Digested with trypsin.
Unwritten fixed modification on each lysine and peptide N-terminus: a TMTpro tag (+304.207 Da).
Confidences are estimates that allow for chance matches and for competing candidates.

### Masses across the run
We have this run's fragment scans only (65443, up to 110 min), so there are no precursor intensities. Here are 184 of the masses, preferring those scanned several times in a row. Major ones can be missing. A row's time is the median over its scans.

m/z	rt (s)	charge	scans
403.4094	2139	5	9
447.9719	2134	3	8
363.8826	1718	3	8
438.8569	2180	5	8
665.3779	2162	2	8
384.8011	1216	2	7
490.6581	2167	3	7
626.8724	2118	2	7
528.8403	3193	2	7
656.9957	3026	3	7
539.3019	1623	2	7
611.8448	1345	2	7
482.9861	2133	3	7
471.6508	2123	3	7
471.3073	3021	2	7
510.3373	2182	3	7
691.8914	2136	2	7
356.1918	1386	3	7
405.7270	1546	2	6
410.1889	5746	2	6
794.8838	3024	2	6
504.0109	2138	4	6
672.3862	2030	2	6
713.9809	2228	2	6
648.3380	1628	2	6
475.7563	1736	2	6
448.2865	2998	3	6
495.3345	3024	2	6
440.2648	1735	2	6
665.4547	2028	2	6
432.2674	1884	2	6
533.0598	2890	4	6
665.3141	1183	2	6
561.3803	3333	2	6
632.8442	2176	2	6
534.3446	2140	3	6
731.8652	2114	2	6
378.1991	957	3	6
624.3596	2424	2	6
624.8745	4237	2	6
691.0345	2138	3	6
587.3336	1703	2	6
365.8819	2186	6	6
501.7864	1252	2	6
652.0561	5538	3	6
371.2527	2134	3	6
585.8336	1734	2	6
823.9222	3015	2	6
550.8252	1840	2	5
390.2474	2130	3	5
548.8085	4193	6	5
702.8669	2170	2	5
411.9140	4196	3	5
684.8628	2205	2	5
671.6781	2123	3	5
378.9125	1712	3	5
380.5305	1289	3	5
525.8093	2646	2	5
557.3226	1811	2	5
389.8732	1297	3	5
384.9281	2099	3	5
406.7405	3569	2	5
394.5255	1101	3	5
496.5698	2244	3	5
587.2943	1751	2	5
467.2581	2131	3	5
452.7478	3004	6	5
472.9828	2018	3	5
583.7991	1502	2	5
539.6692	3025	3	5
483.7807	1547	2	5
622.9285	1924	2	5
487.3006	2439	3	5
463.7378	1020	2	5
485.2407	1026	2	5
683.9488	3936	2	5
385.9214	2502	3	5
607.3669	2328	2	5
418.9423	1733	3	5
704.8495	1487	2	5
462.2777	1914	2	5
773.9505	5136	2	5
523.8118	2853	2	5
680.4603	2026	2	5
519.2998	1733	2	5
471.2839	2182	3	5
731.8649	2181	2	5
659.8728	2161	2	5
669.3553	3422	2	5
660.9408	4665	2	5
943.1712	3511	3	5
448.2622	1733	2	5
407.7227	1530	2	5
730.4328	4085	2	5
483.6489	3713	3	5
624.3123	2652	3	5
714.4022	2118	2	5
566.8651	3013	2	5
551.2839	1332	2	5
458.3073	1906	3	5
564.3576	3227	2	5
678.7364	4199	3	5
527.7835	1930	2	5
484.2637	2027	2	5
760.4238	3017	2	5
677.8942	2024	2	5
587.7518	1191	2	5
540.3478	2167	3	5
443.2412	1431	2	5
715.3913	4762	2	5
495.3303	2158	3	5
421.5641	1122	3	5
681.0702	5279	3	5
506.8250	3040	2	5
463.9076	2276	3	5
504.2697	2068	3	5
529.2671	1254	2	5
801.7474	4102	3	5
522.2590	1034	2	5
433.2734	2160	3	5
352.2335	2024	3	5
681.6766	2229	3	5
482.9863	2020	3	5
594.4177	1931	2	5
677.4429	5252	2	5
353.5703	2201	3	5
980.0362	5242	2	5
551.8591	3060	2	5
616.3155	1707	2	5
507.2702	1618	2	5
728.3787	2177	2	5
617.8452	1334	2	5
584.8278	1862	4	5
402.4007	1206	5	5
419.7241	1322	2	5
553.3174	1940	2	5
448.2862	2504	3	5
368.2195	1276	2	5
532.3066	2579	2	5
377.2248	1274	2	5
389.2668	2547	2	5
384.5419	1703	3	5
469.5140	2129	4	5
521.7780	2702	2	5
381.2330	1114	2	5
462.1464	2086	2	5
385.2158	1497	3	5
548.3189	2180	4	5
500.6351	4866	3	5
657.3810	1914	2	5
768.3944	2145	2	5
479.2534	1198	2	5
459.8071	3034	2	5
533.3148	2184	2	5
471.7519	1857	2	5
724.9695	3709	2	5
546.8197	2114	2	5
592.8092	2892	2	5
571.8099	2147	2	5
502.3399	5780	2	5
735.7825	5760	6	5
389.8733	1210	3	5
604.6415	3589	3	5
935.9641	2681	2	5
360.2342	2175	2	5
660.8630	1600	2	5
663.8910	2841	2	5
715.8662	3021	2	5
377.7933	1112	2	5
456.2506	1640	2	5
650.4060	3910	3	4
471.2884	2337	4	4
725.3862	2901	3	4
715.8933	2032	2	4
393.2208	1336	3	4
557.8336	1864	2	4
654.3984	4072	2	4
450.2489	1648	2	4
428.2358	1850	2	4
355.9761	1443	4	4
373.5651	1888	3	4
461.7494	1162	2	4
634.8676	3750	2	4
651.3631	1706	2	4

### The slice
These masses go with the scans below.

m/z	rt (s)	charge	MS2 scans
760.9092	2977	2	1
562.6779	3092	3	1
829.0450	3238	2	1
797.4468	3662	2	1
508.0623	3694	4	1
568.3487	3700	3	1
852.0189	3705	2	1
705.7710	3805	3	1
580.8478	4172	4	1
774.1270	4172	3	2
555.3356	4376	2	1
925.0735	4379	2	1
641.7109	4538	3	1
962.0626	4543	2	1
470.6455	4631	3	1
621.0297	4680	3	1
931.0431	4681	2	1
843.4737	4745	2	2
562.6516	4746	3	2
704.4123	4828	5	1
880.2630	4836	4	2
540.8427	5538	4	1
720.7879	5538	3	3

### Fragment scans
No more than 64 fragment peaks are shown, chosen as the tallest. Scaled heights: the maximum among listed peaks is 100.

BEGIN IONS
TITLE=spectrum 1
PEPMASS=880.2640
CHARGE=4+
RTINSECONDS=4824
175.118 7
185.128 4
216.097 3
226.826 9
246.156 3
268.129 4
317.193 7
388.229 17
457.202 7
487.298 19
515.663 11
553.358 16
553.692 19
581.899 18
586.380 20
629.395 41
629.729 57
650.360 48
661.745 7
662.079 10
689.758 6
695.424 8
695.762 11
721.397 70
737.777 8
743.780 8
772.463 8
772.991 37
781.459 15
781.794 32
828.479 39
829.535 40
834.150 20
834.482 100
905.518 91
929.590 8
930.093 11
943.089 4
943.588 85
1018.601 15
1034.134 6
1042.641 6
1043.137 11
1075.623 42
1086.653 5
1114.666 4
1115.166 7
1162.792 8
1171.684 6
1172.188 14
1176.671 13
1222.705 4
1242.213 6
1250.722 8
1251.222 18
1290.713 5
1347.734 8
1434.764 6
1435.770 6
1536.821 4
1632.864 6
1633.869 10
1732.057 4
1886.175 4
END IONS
Possible sequences:
  RGVLKPGVELVEPTSGNTGIALAYVAAAR	very strong, 99%
Ion assignments:
- y(1), 175.12
- internal IA, 185.13
- internal NT, 216.10
- y(2), 246.16
- y(3), 317.19
- y(4), 388.23
- internal PTSGN, 457.20
- y(5), 487.30
- b(9)^3+, 515.66
- b(10)^3+, 553.36
- b(10)^3+ isotope, 553.69
- b(5)^2+, 581.90
- b(11)^3+, 586.38
- b(12)^3+, 629.40
- b(12)^3+ isotope, 629.73
- y(6), 650.36
- b(13)^3+, 661.75
- b(13)^3+ isotope, 662.08
- b(14)^3+, 695.42
- b(14)^3+ isotope, 695.76
- y(7), 721.40
- b(9)^2+, 772.99
- b(17)^3+, 781.46
- b(17)^3+ isotope, 781.79
- b(10)^2+, 829.54
- b(19)^3+, 834.15
- y(8), 834.48
- y(9), 905.52
- b(12)^2+, 943.59
- y(10), 1018.60
- b(14)-NH3^2+, 1034.13
- b(14)^2+, 1042.64
- b(14)^2+ isotope, 1043.14
- y(11), 1075.62
- b(16)^2+, 1114.67
- b(16)^2+ isotope, 1115.17
- b(5), 1162.79
- b(17)^2+, 1171.68
- b(17)^2+ isotope, 1172.19
- y(12), 1176.67
- b(19)-NH3^2+, 1242.21
- b(19)^2+, 1250.72
- b(19)^2+ isotope, 1251.22
- y(13), 1290.71
- y(14), 1347.73
- y(15), 1434.76
- y(15) isotope, 1435.77
- y(17), 1632.86
- y(17) isotope, 1633.87
- b(12), 1886.18

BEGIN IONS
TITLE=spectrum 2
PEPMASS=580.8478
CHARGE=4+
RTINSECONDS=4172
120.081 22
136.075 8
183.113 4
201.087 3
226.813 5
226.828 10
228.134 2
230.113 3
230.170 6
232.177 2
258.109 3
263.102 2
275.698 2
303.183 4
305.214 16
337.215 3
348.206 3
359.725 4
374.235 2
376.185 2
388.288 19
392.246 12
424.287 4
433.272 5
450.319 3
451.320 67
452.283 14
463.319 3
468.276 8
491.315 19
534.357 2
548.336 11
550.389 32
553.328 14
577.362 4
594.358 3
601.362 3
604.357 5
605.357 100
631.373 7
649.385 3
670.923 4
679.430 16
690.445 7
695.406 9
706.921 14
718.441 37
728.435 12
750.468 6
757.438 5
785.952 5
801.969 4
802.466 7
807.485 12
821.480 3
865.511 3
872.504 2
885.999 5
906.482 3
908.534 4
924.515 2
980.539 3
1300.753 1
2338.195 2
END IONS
Possible sequences:
  SVNIFDKTGAEVK	very strong, 99%
Ion assignments:
- immonium F, 120.08
- internal AE, 201.09
- internal NI, 228.13
- internal TGA, 230.11
- internal GAE, 258.11
- internal FD, 263.10
- y(2)^2+, 275.70
- tag ion, 305.21
- internal IFD, 376.19
- b(1), 392.25
- y(1), 451.32
- a(2), 463.32
- b(2), 491.32
- internal KT, 534.36
- internal DK, 548.34
- y(2), 550.39
- a(3), 577.36
- b(3), 605.36
- internal DKT-H2O, 631.37
- internal DKT, 649.39
- y(7)^2+, 670.92
- y(3), 679.43
- a(4), 690.45
- internal FDK, 695.41
- b(7)^2+, 706.92
- b(4), 718.44
- y(8)^2+, 728.44
- y(4), 750.47
- b(9)^2+, 785.95
- y(9)^2+, 801.97
- y(9)^2+ isotope, 802.47
- y(5), 807.49
- b(10)^2+, 821.48
- b(5), 865.51
- b(11)^2+, 886.00
- y(6), 908.53
- b(6), 980.54

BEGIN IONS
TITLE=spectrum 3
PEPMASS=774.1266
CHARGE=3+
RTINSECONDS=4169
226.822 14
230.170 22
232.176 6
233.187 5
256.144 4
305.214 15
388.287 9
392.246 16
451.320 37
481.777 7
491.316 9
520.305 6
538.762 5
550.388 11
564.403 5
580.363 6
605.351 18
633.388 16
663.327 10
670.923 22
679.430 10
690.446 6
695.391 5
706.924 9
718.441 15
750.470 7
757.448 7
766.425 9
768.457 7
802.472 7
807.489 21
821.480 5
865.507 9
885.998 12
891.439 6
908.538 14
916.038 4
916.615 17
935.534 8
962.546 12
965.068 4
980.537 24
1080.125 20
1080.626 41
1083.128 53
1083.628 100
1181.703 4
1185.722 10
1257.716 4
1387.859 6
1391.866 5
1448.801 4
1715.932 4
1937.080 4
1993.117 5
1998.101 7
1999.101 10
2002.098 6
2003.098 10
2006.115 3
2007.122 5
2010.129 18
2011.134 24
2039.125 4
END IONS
The same neutral mass as scan 2, in a different charge state and at about the same time. Shared peaks include that scan's b(11)^2+, y(1), y(2), y(3), y(4), y(5), y(6) and y(7)^2+.
Possible sequences:
  SVNIFDKTGAEVK	very strong, 99%
Ion assignments:
- tag ion, 305.21
- b(1), 392.25
- y(1), 451.32
- b(2), 491.32
- y(2), 550.39
- y(7)^2+, 670.92
- y(3), 679.43
- a(4), 690.45
- b(7)^2+, 706.92
- b(4), 718.44
- y(4), 750.47
- b(8)^2+, 757.45
- p-NH3^3+, 768.46
- y(5), 807.49
- b(10)^2+, 821.48
- b(5), 865.51
- b(11)^2+, 886.00
- y(6), 908.54
- b(12)^2+, 935.53
- y(12)^2+, 965.07
- b(6), 980.54
Probable second peptide in the scan: GEGDIDNAPWPVADEK (3+), giving y(2) 580.36, b(4) 663.33, y(3) 695.39, y(4) 766.43, b(6) 891.44, y(6) 962.55

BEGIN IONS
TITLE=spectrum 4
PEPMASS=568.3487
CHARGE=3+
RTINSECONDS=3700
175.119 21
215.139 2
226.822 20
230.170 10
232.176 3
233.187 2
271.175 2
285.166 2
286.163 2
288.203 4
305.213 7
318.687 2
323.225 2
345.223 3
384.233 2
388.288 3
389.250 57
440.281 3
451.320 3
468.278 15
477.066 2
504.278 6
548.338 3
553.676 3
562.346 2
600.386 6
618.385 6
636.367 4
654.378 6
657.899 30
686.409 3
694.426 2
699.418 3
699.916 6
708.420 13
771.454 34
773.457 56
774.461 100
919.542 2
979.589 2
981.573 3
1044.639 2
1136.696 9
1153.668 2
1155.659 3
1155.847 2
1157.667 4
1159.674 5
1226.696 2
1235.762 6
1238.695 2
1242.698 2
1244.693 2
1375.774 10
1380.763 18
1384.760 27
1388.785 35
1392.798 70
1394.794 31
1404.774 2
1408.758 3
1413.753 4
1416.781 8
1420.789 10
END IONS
Possible sequences:
  YVSLKDTIR	very strong, 99%
Ion assignments:
- y(1), 175.12
- y(2)-NH3, 271.18
- y(2), 288.20
- tag ion, 305.21
- y(3), 389.25
- a(1), 440.28
- b(1), 468.28
- y(4), 504.28
- p-H2O^3+, 562.35
- b(5)^2+, 600.39
- y(8)^2+, 618.39
- b(3)-H2O, 636.37
- b(3), 654.38
- b(6)^2+, 657.90
- b(7)-H2O^2+, 699.42
- b(7)-NH3^2+, 699.92
- b(7)^2+, 708.42
- y(7), 1136.70
- y(8), 1235.76

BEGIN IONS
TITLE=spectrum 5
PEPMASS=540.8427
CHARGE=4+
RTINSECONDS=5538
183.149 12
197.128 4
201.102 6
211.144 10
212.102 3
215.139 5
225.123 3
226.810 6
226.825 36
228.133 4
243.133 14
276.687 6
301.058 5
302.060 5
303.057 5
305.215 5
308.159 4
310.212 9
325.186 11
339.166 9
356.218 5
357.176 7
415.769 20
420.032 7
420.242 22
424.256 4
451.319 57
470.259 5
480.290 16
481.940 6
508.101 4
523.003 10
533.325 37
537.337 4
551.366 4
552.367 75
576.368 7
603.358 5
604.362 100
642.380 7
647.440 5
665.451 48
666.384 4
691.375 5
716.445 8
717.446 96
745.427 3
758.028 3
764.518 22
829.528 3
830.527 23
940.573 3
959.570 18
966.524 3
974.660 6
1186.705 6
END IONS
Possible sequences:
  DLALIEINPLVITK	very strong, 99%
Ion assignments:
- internal PL-CO, 183.15
- internal IT-H2O, 197.13
- internal PL, 211.14
- internal NP, 212.10
- internal IT, 215.14
- internal IE-H2O, 225.12
- internal IN, 228.13
- internal IE, 243.13
- y(2)^2+, 276.69
- tag ion, 305.22
- internal PLV, 310.21
- internal INP, 325.19
- internal EIN-H2O, 339.17
- internal LIE, 356.22
- internal EIN, 357.18
- b(1), 420.24
- internal NPLV, 424.26
- y(1), 451.32
- internal IEIN, 470.26
- b(2), 533.33
- y(2), 552.37
- a(3), 576.37
- b(3), 604.36
- y(3)-H2O, 647.44
- y(3), 665.45
- b(4), 717.45
- y(4), 764.52
- b(5), 830.53
- b(6), 959.57
- y(6), 974.66
- b(8), 1186.71

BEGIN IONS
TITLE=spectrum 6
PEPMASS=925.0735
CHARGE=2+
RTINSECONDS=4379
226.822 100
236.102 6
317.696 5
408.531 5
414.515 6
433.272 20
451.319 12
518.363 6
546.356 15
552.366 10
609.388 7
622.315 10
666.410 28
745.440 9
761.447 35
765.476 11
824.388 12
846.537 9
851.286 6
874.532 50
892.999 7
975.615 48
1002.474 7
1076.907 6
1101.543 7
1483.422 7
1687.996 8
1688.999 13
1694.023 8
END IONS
Possible sequences:
  QITNIPIVGGTK	very strong, 99%
Ion assignments:
- b(1), 433.27
- y(1), 451.32
- a(2), 518.36
- b(2), 546.36
- y(2), 552.37
- y(3), 609.39
- y(4), 666.41
- b(4), 761.45
- y(5), 765.48
- a(5), 846.54
- b(5), 874.53
- y(7), 975.62

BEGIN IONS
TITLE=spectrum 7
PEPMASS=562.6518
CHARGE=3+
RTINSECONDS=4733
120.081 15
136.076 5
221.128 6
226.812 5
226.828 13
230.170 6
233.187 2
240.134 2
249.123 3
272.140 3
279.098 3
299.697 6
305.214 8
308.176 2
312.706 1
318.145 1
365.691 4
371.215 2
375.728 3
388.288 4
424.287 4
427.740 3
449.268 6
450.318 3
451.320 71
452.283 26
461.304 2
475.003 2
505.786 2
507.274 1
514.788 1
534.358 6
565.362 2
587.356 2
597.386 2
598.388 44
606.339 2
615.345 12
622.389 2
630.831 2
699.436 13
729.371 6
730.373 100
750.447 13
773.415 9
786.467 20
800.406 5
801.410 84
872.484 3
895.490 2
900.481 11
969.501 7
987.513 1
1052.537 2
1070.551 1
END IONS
Possible sequences:
  FYDAVSTFK	very strong, 99%
Ion assignments:
- immonium F, 120.08
- immonium Y, 136.08
- internal TF-CO, 221.13
- internal TF, 249.12
- internal YD, 279.10
- y(2)^2+, 299.70
- tag ion, 305.21
- a(1), 424.29
- y(1), 451.32
- b(1), 452.28
- a(2), 587.36
- y(2), 598.39
- b(2), 615.35
- y(3), 699.44
- b(3), 730.37
- a(4), 773.42
- y(4), 786.47
- b(4), 801.41
- a(5), 872.48
- b(5), 900.48
- b(6)-H2O, 969.50
- b(6), 987.51
- b(7)-H2O, 1070.55

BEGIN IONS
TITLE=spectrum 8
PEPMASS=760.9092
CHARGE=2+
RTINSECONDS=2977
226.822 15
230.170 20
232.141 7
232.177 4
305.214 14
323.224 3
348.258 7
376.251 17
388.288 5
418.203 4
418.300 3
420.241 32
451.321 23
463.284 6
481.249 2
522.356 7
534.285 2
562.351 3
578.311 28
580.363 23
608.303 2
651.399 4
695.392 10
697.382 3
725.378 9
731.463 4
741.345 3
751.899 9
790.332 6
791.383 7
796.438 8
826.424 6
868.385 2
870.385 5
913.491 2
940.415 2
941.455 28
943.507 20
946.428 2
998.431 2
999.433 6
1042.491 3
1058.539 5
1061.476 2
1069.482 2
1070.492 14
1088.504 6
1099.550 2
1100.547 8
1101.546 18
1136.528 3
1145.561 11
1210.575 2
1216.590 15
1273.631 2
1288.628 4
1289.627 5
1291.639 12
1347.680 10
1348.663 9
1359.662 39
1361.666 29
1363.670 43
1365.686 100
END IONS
Possible sequences:
  ASDFTDEK	very strong, 99%
Ion assignments:
- tag ion, 305.21
- a(1), 348.26
- b(1), 376.25
- y(1), 451.32
- b(2), 463.28
- y(2)-H2O, 562.35
- b(3), 578.31
- y(2), 580.36
- y(3), 695.39
- a(4), 697.38
- b(4), 725.38
- p-H2O^2+, 751.90
- y(4), 796.44
- b(5), 826.42
- b(6), 941.46
- y(5), 943.51
- y(6), 1058.54
- b(7), 1070.49
- y(7), 1145.56

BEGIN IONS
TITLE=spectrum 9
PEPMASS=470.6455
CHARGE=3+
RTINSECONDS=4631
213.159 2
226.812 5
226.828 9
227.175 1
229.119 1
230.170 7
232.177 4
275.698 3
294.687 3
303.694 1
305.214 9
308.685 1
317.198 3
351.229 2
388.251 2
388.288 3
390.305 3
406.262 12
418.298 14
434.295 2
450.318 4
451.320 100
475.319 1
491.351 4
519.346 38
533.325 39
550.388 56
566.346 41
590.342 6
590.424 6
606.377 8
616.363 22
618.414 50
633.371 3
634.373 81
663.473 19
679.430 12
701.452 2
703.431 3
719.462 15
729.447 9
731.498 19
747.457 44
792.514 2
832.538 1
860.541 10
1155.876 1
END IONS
Possible sequences:
  IDTILVK	strong, 90%
Ion assignments:
- internal LV, 213.16
- internal IL, 227.18
- y(2)^2+, 275.70
- tag ion, 305.21
- a(1), 390.31
- b(1), 418.30
- y(1)-NH3, 434.30
- y(1), 451.32
- b(2), 533.33
- y(2), 550.39
- a(3), 606.38
- b(3)-H2O, 616.36
- b(3), 634.37
- y(3), 663.47
- a(4), 719.46
- b(4)-H2O, 729.45
- b(4), 747.46
- b(5), 860.54

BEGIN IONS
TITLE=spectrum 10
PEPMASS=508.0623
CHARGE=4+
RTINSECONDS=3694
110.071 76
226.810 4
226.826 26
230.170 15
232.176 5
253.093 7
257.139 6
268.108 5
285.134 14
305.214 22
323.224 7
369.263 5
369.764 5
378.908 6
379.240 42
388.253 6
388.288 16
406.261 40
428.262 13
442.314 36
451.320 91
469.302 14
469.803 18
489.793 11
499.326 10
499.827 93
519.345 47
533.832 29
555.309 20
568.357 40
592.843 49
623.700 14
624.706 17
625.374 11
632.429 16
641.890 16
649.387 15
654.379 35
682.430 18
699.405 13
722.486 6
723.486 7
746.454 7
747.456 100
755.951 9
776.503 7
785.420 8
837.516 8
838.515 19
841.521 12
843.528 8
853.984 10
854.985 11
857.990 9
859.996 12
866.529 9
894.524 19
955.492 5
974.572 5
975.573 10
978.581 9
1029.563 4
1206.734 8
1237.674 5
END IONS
Possible sequences:
  TILDFHDKK	very strong, 99%
Ion assignments:
- immonium H, 110.07
- internal HD, 253.09
- internal FH-CO, 257.14
- internal FH, 285.13
- tag ion, 305.21
- y(4)^3+, 379.24
- b(1), 406.26
- y(5)^3+, 428.26
- y(2)^2+, 442.31
- y(1), 451.32
- y(3)^2+, 499.83
- b(2), 519.35
- y(4)^2+, 568.36
- b(3), 632.43
- y(5)^2+, 641.89
- y(6)^2+, 699.41
- b(4), 747.46
- y(7)^2+, 755.95
- a(5), 866.53
- b(5), 894.52

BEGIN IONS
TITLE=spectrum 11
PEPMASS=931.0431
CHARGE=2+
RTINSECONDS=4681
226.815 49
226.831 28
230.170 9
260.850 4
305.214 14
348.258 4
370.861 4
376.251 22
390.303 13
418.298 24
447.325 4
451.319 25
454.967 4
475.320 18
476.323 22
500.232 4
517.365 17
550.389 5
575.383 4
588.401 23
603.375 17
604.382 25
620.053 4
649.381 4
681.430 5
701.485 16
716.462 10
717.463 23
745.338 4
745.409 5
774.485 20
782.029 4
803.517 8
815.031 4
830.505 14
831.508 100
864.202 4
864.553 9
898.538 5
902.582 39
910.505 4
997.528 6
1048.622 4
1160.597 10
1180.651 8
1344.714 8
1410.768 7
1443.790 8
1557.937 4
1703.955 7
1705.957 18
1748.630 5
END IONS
Possible sequences:
  IVAIYSNDMVK	very strong, 99%
Ion assignments:
- tag ion, 305.21
- a(1), 390.30
- b(1), 418.30
- y(1), 451.32
- b(2), 517.37
- y(2), 550.39
- b(3), 588.40
- y(3), 681.43
- b(4), 701.49
- b(5), 864.55
- y(5), 910.51
- y(6), 997.53
- y(7), 1160.60
- b(8), 1180.65
- y(9), 1344.71
- b(10), 1410.77
- y(10), 1443.79

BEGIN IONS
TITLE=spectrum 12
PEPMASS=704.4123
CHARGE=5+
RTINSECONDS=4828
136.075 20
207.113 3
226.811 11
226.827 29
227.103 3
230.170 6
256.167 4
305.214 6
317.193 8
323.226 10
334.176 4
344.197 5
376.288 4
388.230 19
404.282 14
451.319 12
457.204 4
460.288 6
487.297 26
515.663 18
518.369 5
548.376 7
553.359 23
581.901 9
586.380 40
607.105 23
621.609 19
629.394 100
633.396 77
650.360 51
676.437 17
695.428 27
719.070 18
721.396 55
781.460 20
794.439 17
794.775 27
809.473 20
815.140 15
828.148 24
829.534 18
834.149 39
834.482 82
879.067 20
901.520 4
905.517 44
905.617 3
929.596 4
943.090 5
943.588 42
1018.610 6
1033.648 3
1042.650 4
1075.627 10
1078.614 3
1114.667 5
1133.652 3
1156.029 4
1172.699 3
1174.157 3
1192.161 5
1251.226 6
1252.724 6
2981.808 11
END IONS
Same neutral mass as scan 1, at another charge and at about the same time. Recurring here: scan 1's y(4), y(5), y(6), y(7), y(8), y(9), y(10) and y(11).
Possible sequences:
  RGVLKPGVELVEPTSGNTGIALAYVAAAR	very strong, 99%
Ion assignments:
- immonium Y, 136.08
- internal EP, 227.10
- internal ALA, 256.17
- tag ion, 305.21
- y(3), 317.19
- internal AYV, 334.18
- y(4), 388.23
- internal PTSGN, 457.20
- y(5), 487.30
- b(9)^3+, 515.66
- b(10)^3+, 553.36
- b(5)^2+, 581.90
- b(11)^3+, 586.38
- b(12)^3+, 629.39
- y(6), 650.36
- b(14)^3+, 695.43
- y(7), 721.40
- b(17)^3+, 781.46
- b(18)^3+, 815.14
- b(10)^2+, 829.53
- b(19)^3+, 834.15
- y(8), 834.48
- b(11)^2+, 879.07
- y(9), 905.52
- b(12)^2+, 943.59
- y(10), 1018.61
- y(11), 1075.63
- b(16)^2+, 1114.67

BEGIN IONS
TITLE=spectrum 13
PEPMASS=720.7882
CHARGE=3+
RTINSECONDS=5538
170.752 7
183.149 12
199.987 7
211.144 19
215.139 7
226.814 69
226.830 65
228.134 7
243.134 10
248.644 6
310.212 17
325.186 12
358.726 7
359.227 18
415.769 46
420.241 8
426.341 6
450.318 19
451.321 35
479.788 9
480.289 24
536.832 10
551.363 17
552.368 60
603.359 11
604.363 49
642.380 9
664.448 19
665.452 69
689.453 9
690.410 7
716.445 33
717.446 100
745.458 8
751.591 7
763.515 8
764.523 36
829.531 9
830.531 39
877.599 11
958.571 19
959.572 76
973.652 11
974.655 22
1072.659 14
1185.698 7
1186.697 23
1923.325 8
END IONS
The same neutral mass as scan 5, at another charge and at about the same time. Shared peaks include that scan's b(5), b(6), b(8), y(1), y(2), y(3), y(4) and y(6).
Possible sequences:
  DLALIEINPLVITK	very strong, 99%
Ion assignments:
- internal PL-CO, 183.15
- internal PL, 211.14
- internal IT, 215.14
- internal IN, 228.13
- internal IE, 243.13
- internal PLV, 310.21
- internal INP, 325.19
- b(1), 420.24
- y(1), 451.32
- y(2), 552.37
- b(3), 604.36
- y(3), 665.45
- a(4), 689.45
- b(4), 717.45
- y(4), 764.52
- b(5), 830.53
- y(5), 877.60
- b(6), 959.57
- y(6), 974.66
- b(7), 1072.66
- b(8), 1186.70

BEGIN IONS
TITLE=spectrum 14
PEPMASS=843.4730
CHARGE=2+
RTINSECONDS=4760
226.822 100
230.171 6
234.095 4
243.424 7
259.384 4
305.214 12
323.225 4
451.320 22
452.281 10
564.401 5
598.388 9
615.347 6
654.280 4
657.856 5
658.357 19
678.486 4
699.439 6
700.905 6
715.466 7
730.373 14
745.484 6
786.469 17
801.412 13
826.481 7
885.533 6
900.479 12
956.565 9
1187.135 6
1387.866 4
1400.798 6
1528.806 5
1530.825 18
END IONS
The same neutral mass as scan 7, at another charge and at about the same time. Shared peaks include scan 7's b(2), b(3), b(4), b(5), y(1), y(2), y(3) and y(4).
Possible sequences:
  FYDAVSTFK	very strong, 99%
Ion assignments:
- tag ion, 305.21
- y(1), 451.32
- b(1), 452.28
- y(2), 598.39
- b(2), 615.35
- y(3), 699.44
- b(3), 730.37
- y(4), 786.47
- b(4), 801.41
- y(5), 885.53
- b(5), 900.48
- y(6), 956.57

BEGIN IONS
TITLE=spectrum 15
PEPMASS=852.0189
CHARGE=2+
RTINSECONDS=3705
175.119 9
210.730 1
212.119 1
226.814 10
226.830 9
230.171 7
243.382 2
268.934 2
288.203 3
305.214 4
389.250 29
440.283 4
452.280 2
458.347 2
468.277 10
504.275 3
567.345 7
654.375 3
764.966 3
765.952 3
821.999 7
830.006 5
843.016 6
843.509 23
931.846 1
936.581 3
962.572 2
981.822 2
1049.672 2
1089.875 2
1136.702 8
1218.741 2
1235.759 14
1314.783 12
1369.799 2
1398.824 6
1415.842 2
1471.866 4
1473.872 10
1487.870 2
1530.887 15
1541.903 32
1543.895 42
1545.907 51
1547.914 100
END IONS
Same neutral mass as scan 4, at another charge and at about the same time. The peaks in common include that scan's b(1), b(3), y(1), y(2), y(3), y(4), y(7) and y(8).
Possible sequences:
  YVSLKDTIR	very strong, 99%
Ion assignments:
- y(1), 175.12
- y(2), 288.20
- tag ion, 305.21
- y(3), 389.25
- a(1), 440.28
- b(1), 468.28
- y(4), 504.28
- b(2), 567.35
- b(3), 654.38
- b(8)^2+, 764.97
- p-H2O^2+, 843.02
- p-NH3^2+, 843.51
- y(5), 936.58
- y(6), 1049.67
- y(7), 1136.70
- y(8)-NH3, 1218.74
- y(8), 1235.76
- b(6), 1314.78
- b(7)-NH3, 1398.82
- b(7), 1415.84

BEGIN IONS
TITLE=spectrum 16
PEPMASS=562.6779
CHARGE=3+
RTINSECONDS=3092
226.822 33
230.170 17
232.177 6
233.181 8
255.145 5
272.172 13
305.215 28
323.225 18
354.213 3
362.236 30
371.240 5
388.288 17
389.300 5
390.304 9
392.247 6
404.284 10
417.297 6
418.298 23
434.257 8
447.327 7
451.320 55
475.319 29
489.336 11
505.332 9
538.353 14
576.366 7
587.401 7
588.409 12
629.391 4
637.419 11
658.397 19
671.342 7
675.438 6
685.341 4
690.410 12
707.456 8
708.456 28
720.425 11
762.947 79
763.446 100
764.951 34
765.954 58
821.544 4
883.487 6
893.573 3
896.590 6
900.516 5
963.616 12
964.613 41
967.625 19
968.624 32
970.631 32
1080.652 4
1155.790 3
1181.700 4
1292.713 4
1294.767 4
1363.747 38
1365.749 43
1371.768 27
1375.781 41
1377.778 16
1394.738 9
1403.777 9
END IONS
Possible sequences:
  SLTNYKVPR	strong, 90%
Ion assignments:
- y(2)-NH3, 255.15
- y(2), 272.17
- tag ion, 305.22
- y(3)-NH3, 354.21
- y(3), 371.24
- b(1), 392.25
- b(2), 505.33
- b(6)^2+, 658.40
- b(4), 720.43
- b(5), 883.49
- y(6), 1080.65
- y(7), 1181.70
- y(8), 1294.77

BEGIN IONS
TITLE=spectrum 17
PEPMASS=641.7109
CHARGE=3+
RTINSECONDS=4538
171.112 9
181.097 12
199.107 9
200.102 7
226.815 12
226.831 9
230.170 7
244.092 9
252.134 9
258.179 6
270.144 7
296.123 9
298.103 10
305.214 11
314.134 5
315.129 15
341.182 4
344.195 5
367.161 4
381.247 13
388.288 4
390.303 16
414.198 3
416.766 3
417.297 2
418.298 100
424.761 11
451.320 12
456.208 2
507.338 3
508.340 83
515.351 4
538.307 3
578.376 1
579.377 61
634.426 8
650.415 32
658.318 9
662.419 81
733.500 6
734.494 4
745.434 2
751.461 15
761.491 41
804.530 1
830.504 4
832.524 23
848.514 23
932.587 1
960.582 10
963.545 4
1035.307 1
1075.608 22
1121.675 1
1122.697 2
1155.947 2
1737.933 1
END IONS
Possible sequences:
  LPFVAQDPTAAGK	very strong, 99%
Ion assignments:
- internal VA, 171.11
- internal PT-H2O, 181.10
- internal PT, 199.11
- internal AQ, 200.10
- internal QD, 244.09
- internal PTA-H2O, 252.13
- internal PTA, 270.14
- internal DPT-H2O, 296.12
- tag ion, 305.21
- internal DPT, 314.13
- internal AQD, 315.13
- internal PTAA, 341.18
- internal PFV, 344.20
- a(1), 390.30
- internal VAQD, 414.20
- b(1), 418.30
- y(6)^2+, 424.76
- y(1), 451.32
- y(2), 508.34
- b(2), 515.35
- y(3), 579.38
- a(3), 634.43
- y(4), 650.42
- internal PFVAQD, 658.32
- b(3), 662.42
- y(5), 751.46
- b(4), 761.49
- a(5), 804.53
- y(6)-H2O, 830.50
- b(5), 832.52
- y(6), 848.51
- a(6), 932.59
- b(6), 960.58
- y(7), 963.55
- b(7), 1075.61

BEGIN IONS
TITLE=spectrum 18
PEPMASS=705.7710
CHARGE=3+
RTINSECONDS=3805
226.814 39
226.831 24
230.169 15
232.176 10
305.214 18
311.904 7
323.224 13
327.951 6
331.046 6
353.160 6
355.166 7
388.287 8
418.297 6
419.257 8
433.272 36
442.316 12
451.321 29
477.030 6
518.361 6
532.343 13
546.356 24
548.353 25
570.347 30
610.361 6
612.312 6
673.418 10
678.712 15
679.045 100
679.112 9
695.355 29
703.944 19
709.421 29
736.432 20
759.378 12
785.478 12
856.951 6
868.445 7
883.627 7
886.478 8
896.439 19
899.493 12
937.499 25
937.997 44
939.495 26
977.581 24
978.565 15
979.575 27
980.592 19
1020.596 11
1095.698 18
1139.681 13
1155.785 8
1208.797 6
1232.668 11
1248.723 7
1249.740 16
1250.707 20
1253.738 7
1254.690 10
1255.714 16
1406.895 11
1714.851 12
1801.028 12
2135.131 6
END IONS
Possible sequences:
  QIYPTLPDKK	very strong, 99%
Ion assignments:
- tag ion, 305.21
- b(1), 433.27
- y(2)^2+, 442.32
- y(1), 451.32
- a(2), 518.36
- b(2), 546.36
- y(4)^2+, 548.35
- y(7)^2+, 703.94
- b(3), 709.42
- y(8)^2+, 785.48
- y(2), 883.63
- b(6), 1020.60
- y(4), 1095.70
- y(5), 1208.80
- b(8), 1232.67
- y(7), 1406.90

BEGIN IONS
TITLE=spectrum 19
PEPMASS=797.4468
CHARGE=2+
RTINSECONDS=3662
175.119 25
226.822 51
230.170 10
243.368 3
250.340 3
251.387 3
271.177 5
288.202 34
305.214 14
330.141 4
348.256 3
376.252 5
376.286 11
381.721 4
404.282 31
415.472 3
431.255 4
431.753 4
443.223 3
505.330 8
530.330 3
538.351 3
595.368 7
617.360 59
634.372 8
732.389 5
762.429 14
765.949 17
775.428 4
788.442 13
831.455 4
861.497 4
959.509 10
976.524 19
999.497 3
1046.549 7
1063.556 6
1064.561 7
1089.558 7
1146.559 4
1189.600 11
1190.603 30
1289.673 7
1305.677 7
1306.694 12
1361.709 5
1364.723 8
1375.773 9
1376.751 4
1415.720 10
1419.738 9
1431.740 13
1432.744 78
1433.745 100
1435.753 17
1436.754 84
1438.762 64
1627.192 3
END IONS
Possible sequences:
  VTEQVDSIEIR picked at isotope +1	very strong, 99%
Ion assignments:
- y(1), 175.12
- y(2)-NH3, 271.18
- y(2), 288.20
- tag ion, 305.21
- a(1), 376.29
- b(1), 404.28
- b(2), 505.33
- y(4), 530.33
- y(5), 617.36
- b(3), 634.37
- y(6), 732.39
- b(4), 762.43
- y(7), 831.46
- b(5), 861.50
- y(8), 959.51
- b(6), 976.52
- b(7), 1063.56
- b(7) isotope, 1064.56
- y(10), 1189.60
- y(10) isotope, 1190.60
- b(9), 1305.68

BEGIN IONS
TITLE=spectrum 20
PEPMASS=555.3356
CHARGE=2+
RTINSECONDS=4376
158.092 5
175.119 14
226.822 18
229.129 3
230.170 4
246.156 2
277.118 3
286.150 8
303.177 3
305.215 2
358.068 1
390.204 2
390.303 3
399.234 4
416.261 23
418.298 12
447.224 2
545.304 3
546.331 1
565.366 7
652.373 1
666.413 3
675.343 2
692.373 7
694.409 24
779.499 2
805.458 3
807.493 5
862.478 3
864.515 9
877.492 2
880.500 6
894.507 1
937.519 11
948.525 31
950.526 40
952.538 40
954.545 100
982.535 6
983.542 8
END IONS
Possible sequences:
  LFELGAR	very strong, 99%
Ion assignments:
- y(1)-NH3, 158.09
- y(1), 175.12
- y(2)-NH3, 229.13
- y(2), 246.16
- y(3)-NH3, 286.15
- y(3), 303.18
- tag ion, 305.22
- internal FEL, 390.20
- a(1), 390.30
- y(4)-NH3, 399.23
- y(4), 416.26
- b(1), 418.30
- internal FELG, 447.22
- y(5), 545.30
- p-H2O^2+, 546.33
- b(2), 565.37
- a(3), 666.41
- y(6)-NH3, 675.34
- y(6), 692.37
- b(3), 694.41
- a(4), 779.50
- b(4), 807.49
- b(5), 864.52

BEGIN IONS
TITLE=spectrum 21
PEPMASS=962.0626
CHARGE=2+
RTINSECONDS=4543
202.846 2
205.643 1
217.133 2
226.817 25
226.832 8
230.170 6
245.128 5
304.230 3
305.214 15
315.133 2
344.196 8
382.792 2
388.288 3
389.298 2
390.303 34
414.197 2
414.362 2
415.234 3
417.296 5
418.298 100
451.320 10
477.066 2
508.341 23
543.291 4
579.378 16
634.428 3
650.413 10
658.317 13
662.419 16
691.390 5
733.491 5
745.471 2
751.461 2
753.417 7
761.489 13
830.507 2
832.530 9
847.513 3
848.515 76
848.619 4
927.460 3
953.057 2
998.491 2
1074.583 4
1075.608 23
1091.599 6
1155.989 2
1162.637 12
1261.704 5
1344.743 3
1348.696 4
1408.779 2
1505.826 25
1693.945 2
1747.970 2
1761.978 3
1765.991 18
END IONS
The same neutral mass as scan 17, in a different charge state and at about the same time. The peaks in common include that scan's b(5), b(7), y(1), y(2), y(3), y(4), y(5) and y(6).
Possible sequences:
  LPFVAQDPTAAGK	very strong, 99%
Ion assignments:
- internal PF-CO, 217.13
- internal PF, 245.13
- tag ion, 305.21
- internal PFV, 344.20
- a(1), 390.30
- internal VAQD, 414.20
- internal PFVA, 415.23
- b(1), 418.30
- y(1), 451.32
- y(2), 508.34
- internal PFVAQ, 543.29
- y(3), 579.38
- a(3), 634.43
- y(4), 650.41
- internal PFVAQD, 658.32
- b(3), 662.42
- a(4), 733.49
- y(5), 751.46
- y(12)^2+, 753.42
- b(4), 761.49
- y(6)-H2O, 830.51
- b(5), 832.53
- y(6), 848.52
- p-H2O^2+, 953.06
- y(8)-NH3, 1074.58
- b(7), 1075.61
- y(8), 1091.60
- y(9), 1162.64
- y(10), 1261.70
- b(10), 1344.74
- y(11), 1408.78
- y(12), 1505.83

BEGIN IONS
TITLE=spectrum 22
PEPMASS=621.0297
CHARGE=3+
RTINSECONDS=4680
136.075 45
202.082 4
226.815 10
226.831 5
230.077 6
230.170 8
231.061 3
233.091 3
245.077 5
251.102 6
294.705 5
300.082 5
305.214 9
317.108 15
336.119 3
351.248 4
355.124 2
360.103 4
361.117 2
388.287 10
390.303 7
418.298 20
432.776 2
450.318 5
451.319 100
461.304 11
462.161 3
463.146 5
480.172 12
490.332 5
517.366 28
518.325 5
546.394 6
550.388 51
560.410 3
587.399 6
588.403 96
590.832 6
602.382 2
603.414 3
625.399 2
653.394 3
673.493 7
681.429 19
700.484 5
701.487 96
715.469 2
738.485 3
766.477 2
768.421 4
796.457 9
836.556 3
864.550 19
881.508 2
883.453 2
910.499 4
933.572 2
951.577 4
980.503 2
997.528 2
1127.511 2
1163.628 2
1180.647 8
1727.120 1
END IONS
The same neutral mass as scan 11, in a different charge state and at about the same time. The peaks in common include that scan's b(4), b(5), b(8), y(1), y(2), y(3), y(5) and y(6).
Possible sequences:
  IVAIYSNDMVK	very strong, 99%
Ion assignments:
- immonium Y, 136.08
- internal SN, 202.08
- internal ND, 230.08
- internal YS-H2O, 233.09
- internal YS, 251.10
- tag ion, 305.21
- internal SND, 317.11
- internal NDM, 361.12
- a(1), 390.30
- b(1), 418.30
- y(1), 451.32
- internal YSND, 480.17
- b(2), 517.37
- y(2), 550.39
- a(3), 560.41
- b(3), 588.40
- a(4), 673.49
- y(3), 681.43
- b(4), 701.49
- y(4), 796.46
- a(5), 836.56
- b(5), 864.55
- y(5), 910.50
- b(6)-H2O, 933.57
- b(6), 951.58
- y(6)-NH3, 980.50
- y(6), 997.53
- b(8)-NH3, 1163.63
- b(8), 1180.65

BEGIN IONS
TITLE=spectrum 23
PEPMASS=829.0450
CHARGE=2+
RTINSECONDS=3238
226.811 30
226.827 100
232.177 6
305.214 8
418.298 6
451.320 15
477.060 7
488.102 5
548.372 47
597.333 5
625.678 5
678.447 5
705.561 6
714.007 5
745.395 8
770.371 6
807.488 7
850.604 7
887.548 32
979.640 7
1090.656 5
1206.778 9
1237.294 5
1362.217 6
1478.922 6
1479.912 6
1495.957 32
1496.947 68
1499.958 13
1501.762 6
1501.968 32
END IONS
Possible sequences:
  LKEAGVK	weak, 50%
  anything else	weak, 50%
Ion assignments:
- tag ion, 305.21
- b(1), 418.30
- y(1), 451.32
- y(4), 678.45
- y(5), 807.49
- b(2), 850.60
- b(3), 979.64
- b(6), 1206.78

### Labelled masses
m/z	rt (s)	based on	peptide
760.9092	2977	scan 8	ASDFTDEK
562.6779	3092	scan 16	SLTNYKVPR
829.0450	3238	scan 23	LKEAGVK (only a guess)
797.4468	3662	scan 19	VTEQVDSIEIR picked at isotope +1
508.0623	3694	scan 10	TILDFHDKK
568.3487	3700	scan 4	YVSLKDTIR
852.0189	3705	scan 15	YVSLKDTIR
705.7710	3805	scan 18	QIYPTLPDKK
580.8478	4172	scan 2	SVNIFDKTGAEVK
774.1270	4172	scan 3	SVNIFDKTGAEVK
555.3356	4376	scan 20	LFELGAR
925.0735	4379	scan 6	QITNIPIVGGTK
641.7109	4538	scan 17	LPFVAQDPTAAGK
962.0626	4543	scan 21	LPFVAQDPTAAGK
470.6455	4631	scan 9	IDTILVK
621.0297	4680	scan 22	IVAIYSNDMVK
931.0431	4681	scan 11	IVAIYSNDMVK
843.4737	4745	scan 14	FYDAVSTFK
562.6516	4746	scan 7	FYDAVSTFK
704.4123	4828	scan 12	RGVLKPGVELVEPTSGNTGIALAYVAAAR
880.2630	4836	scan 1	RGVLKPGVELVEPTSGNTGIALAYVAAAR
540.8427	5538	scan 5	DLALIEINPLVITK
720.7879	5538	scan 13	DLALIEINPLVITK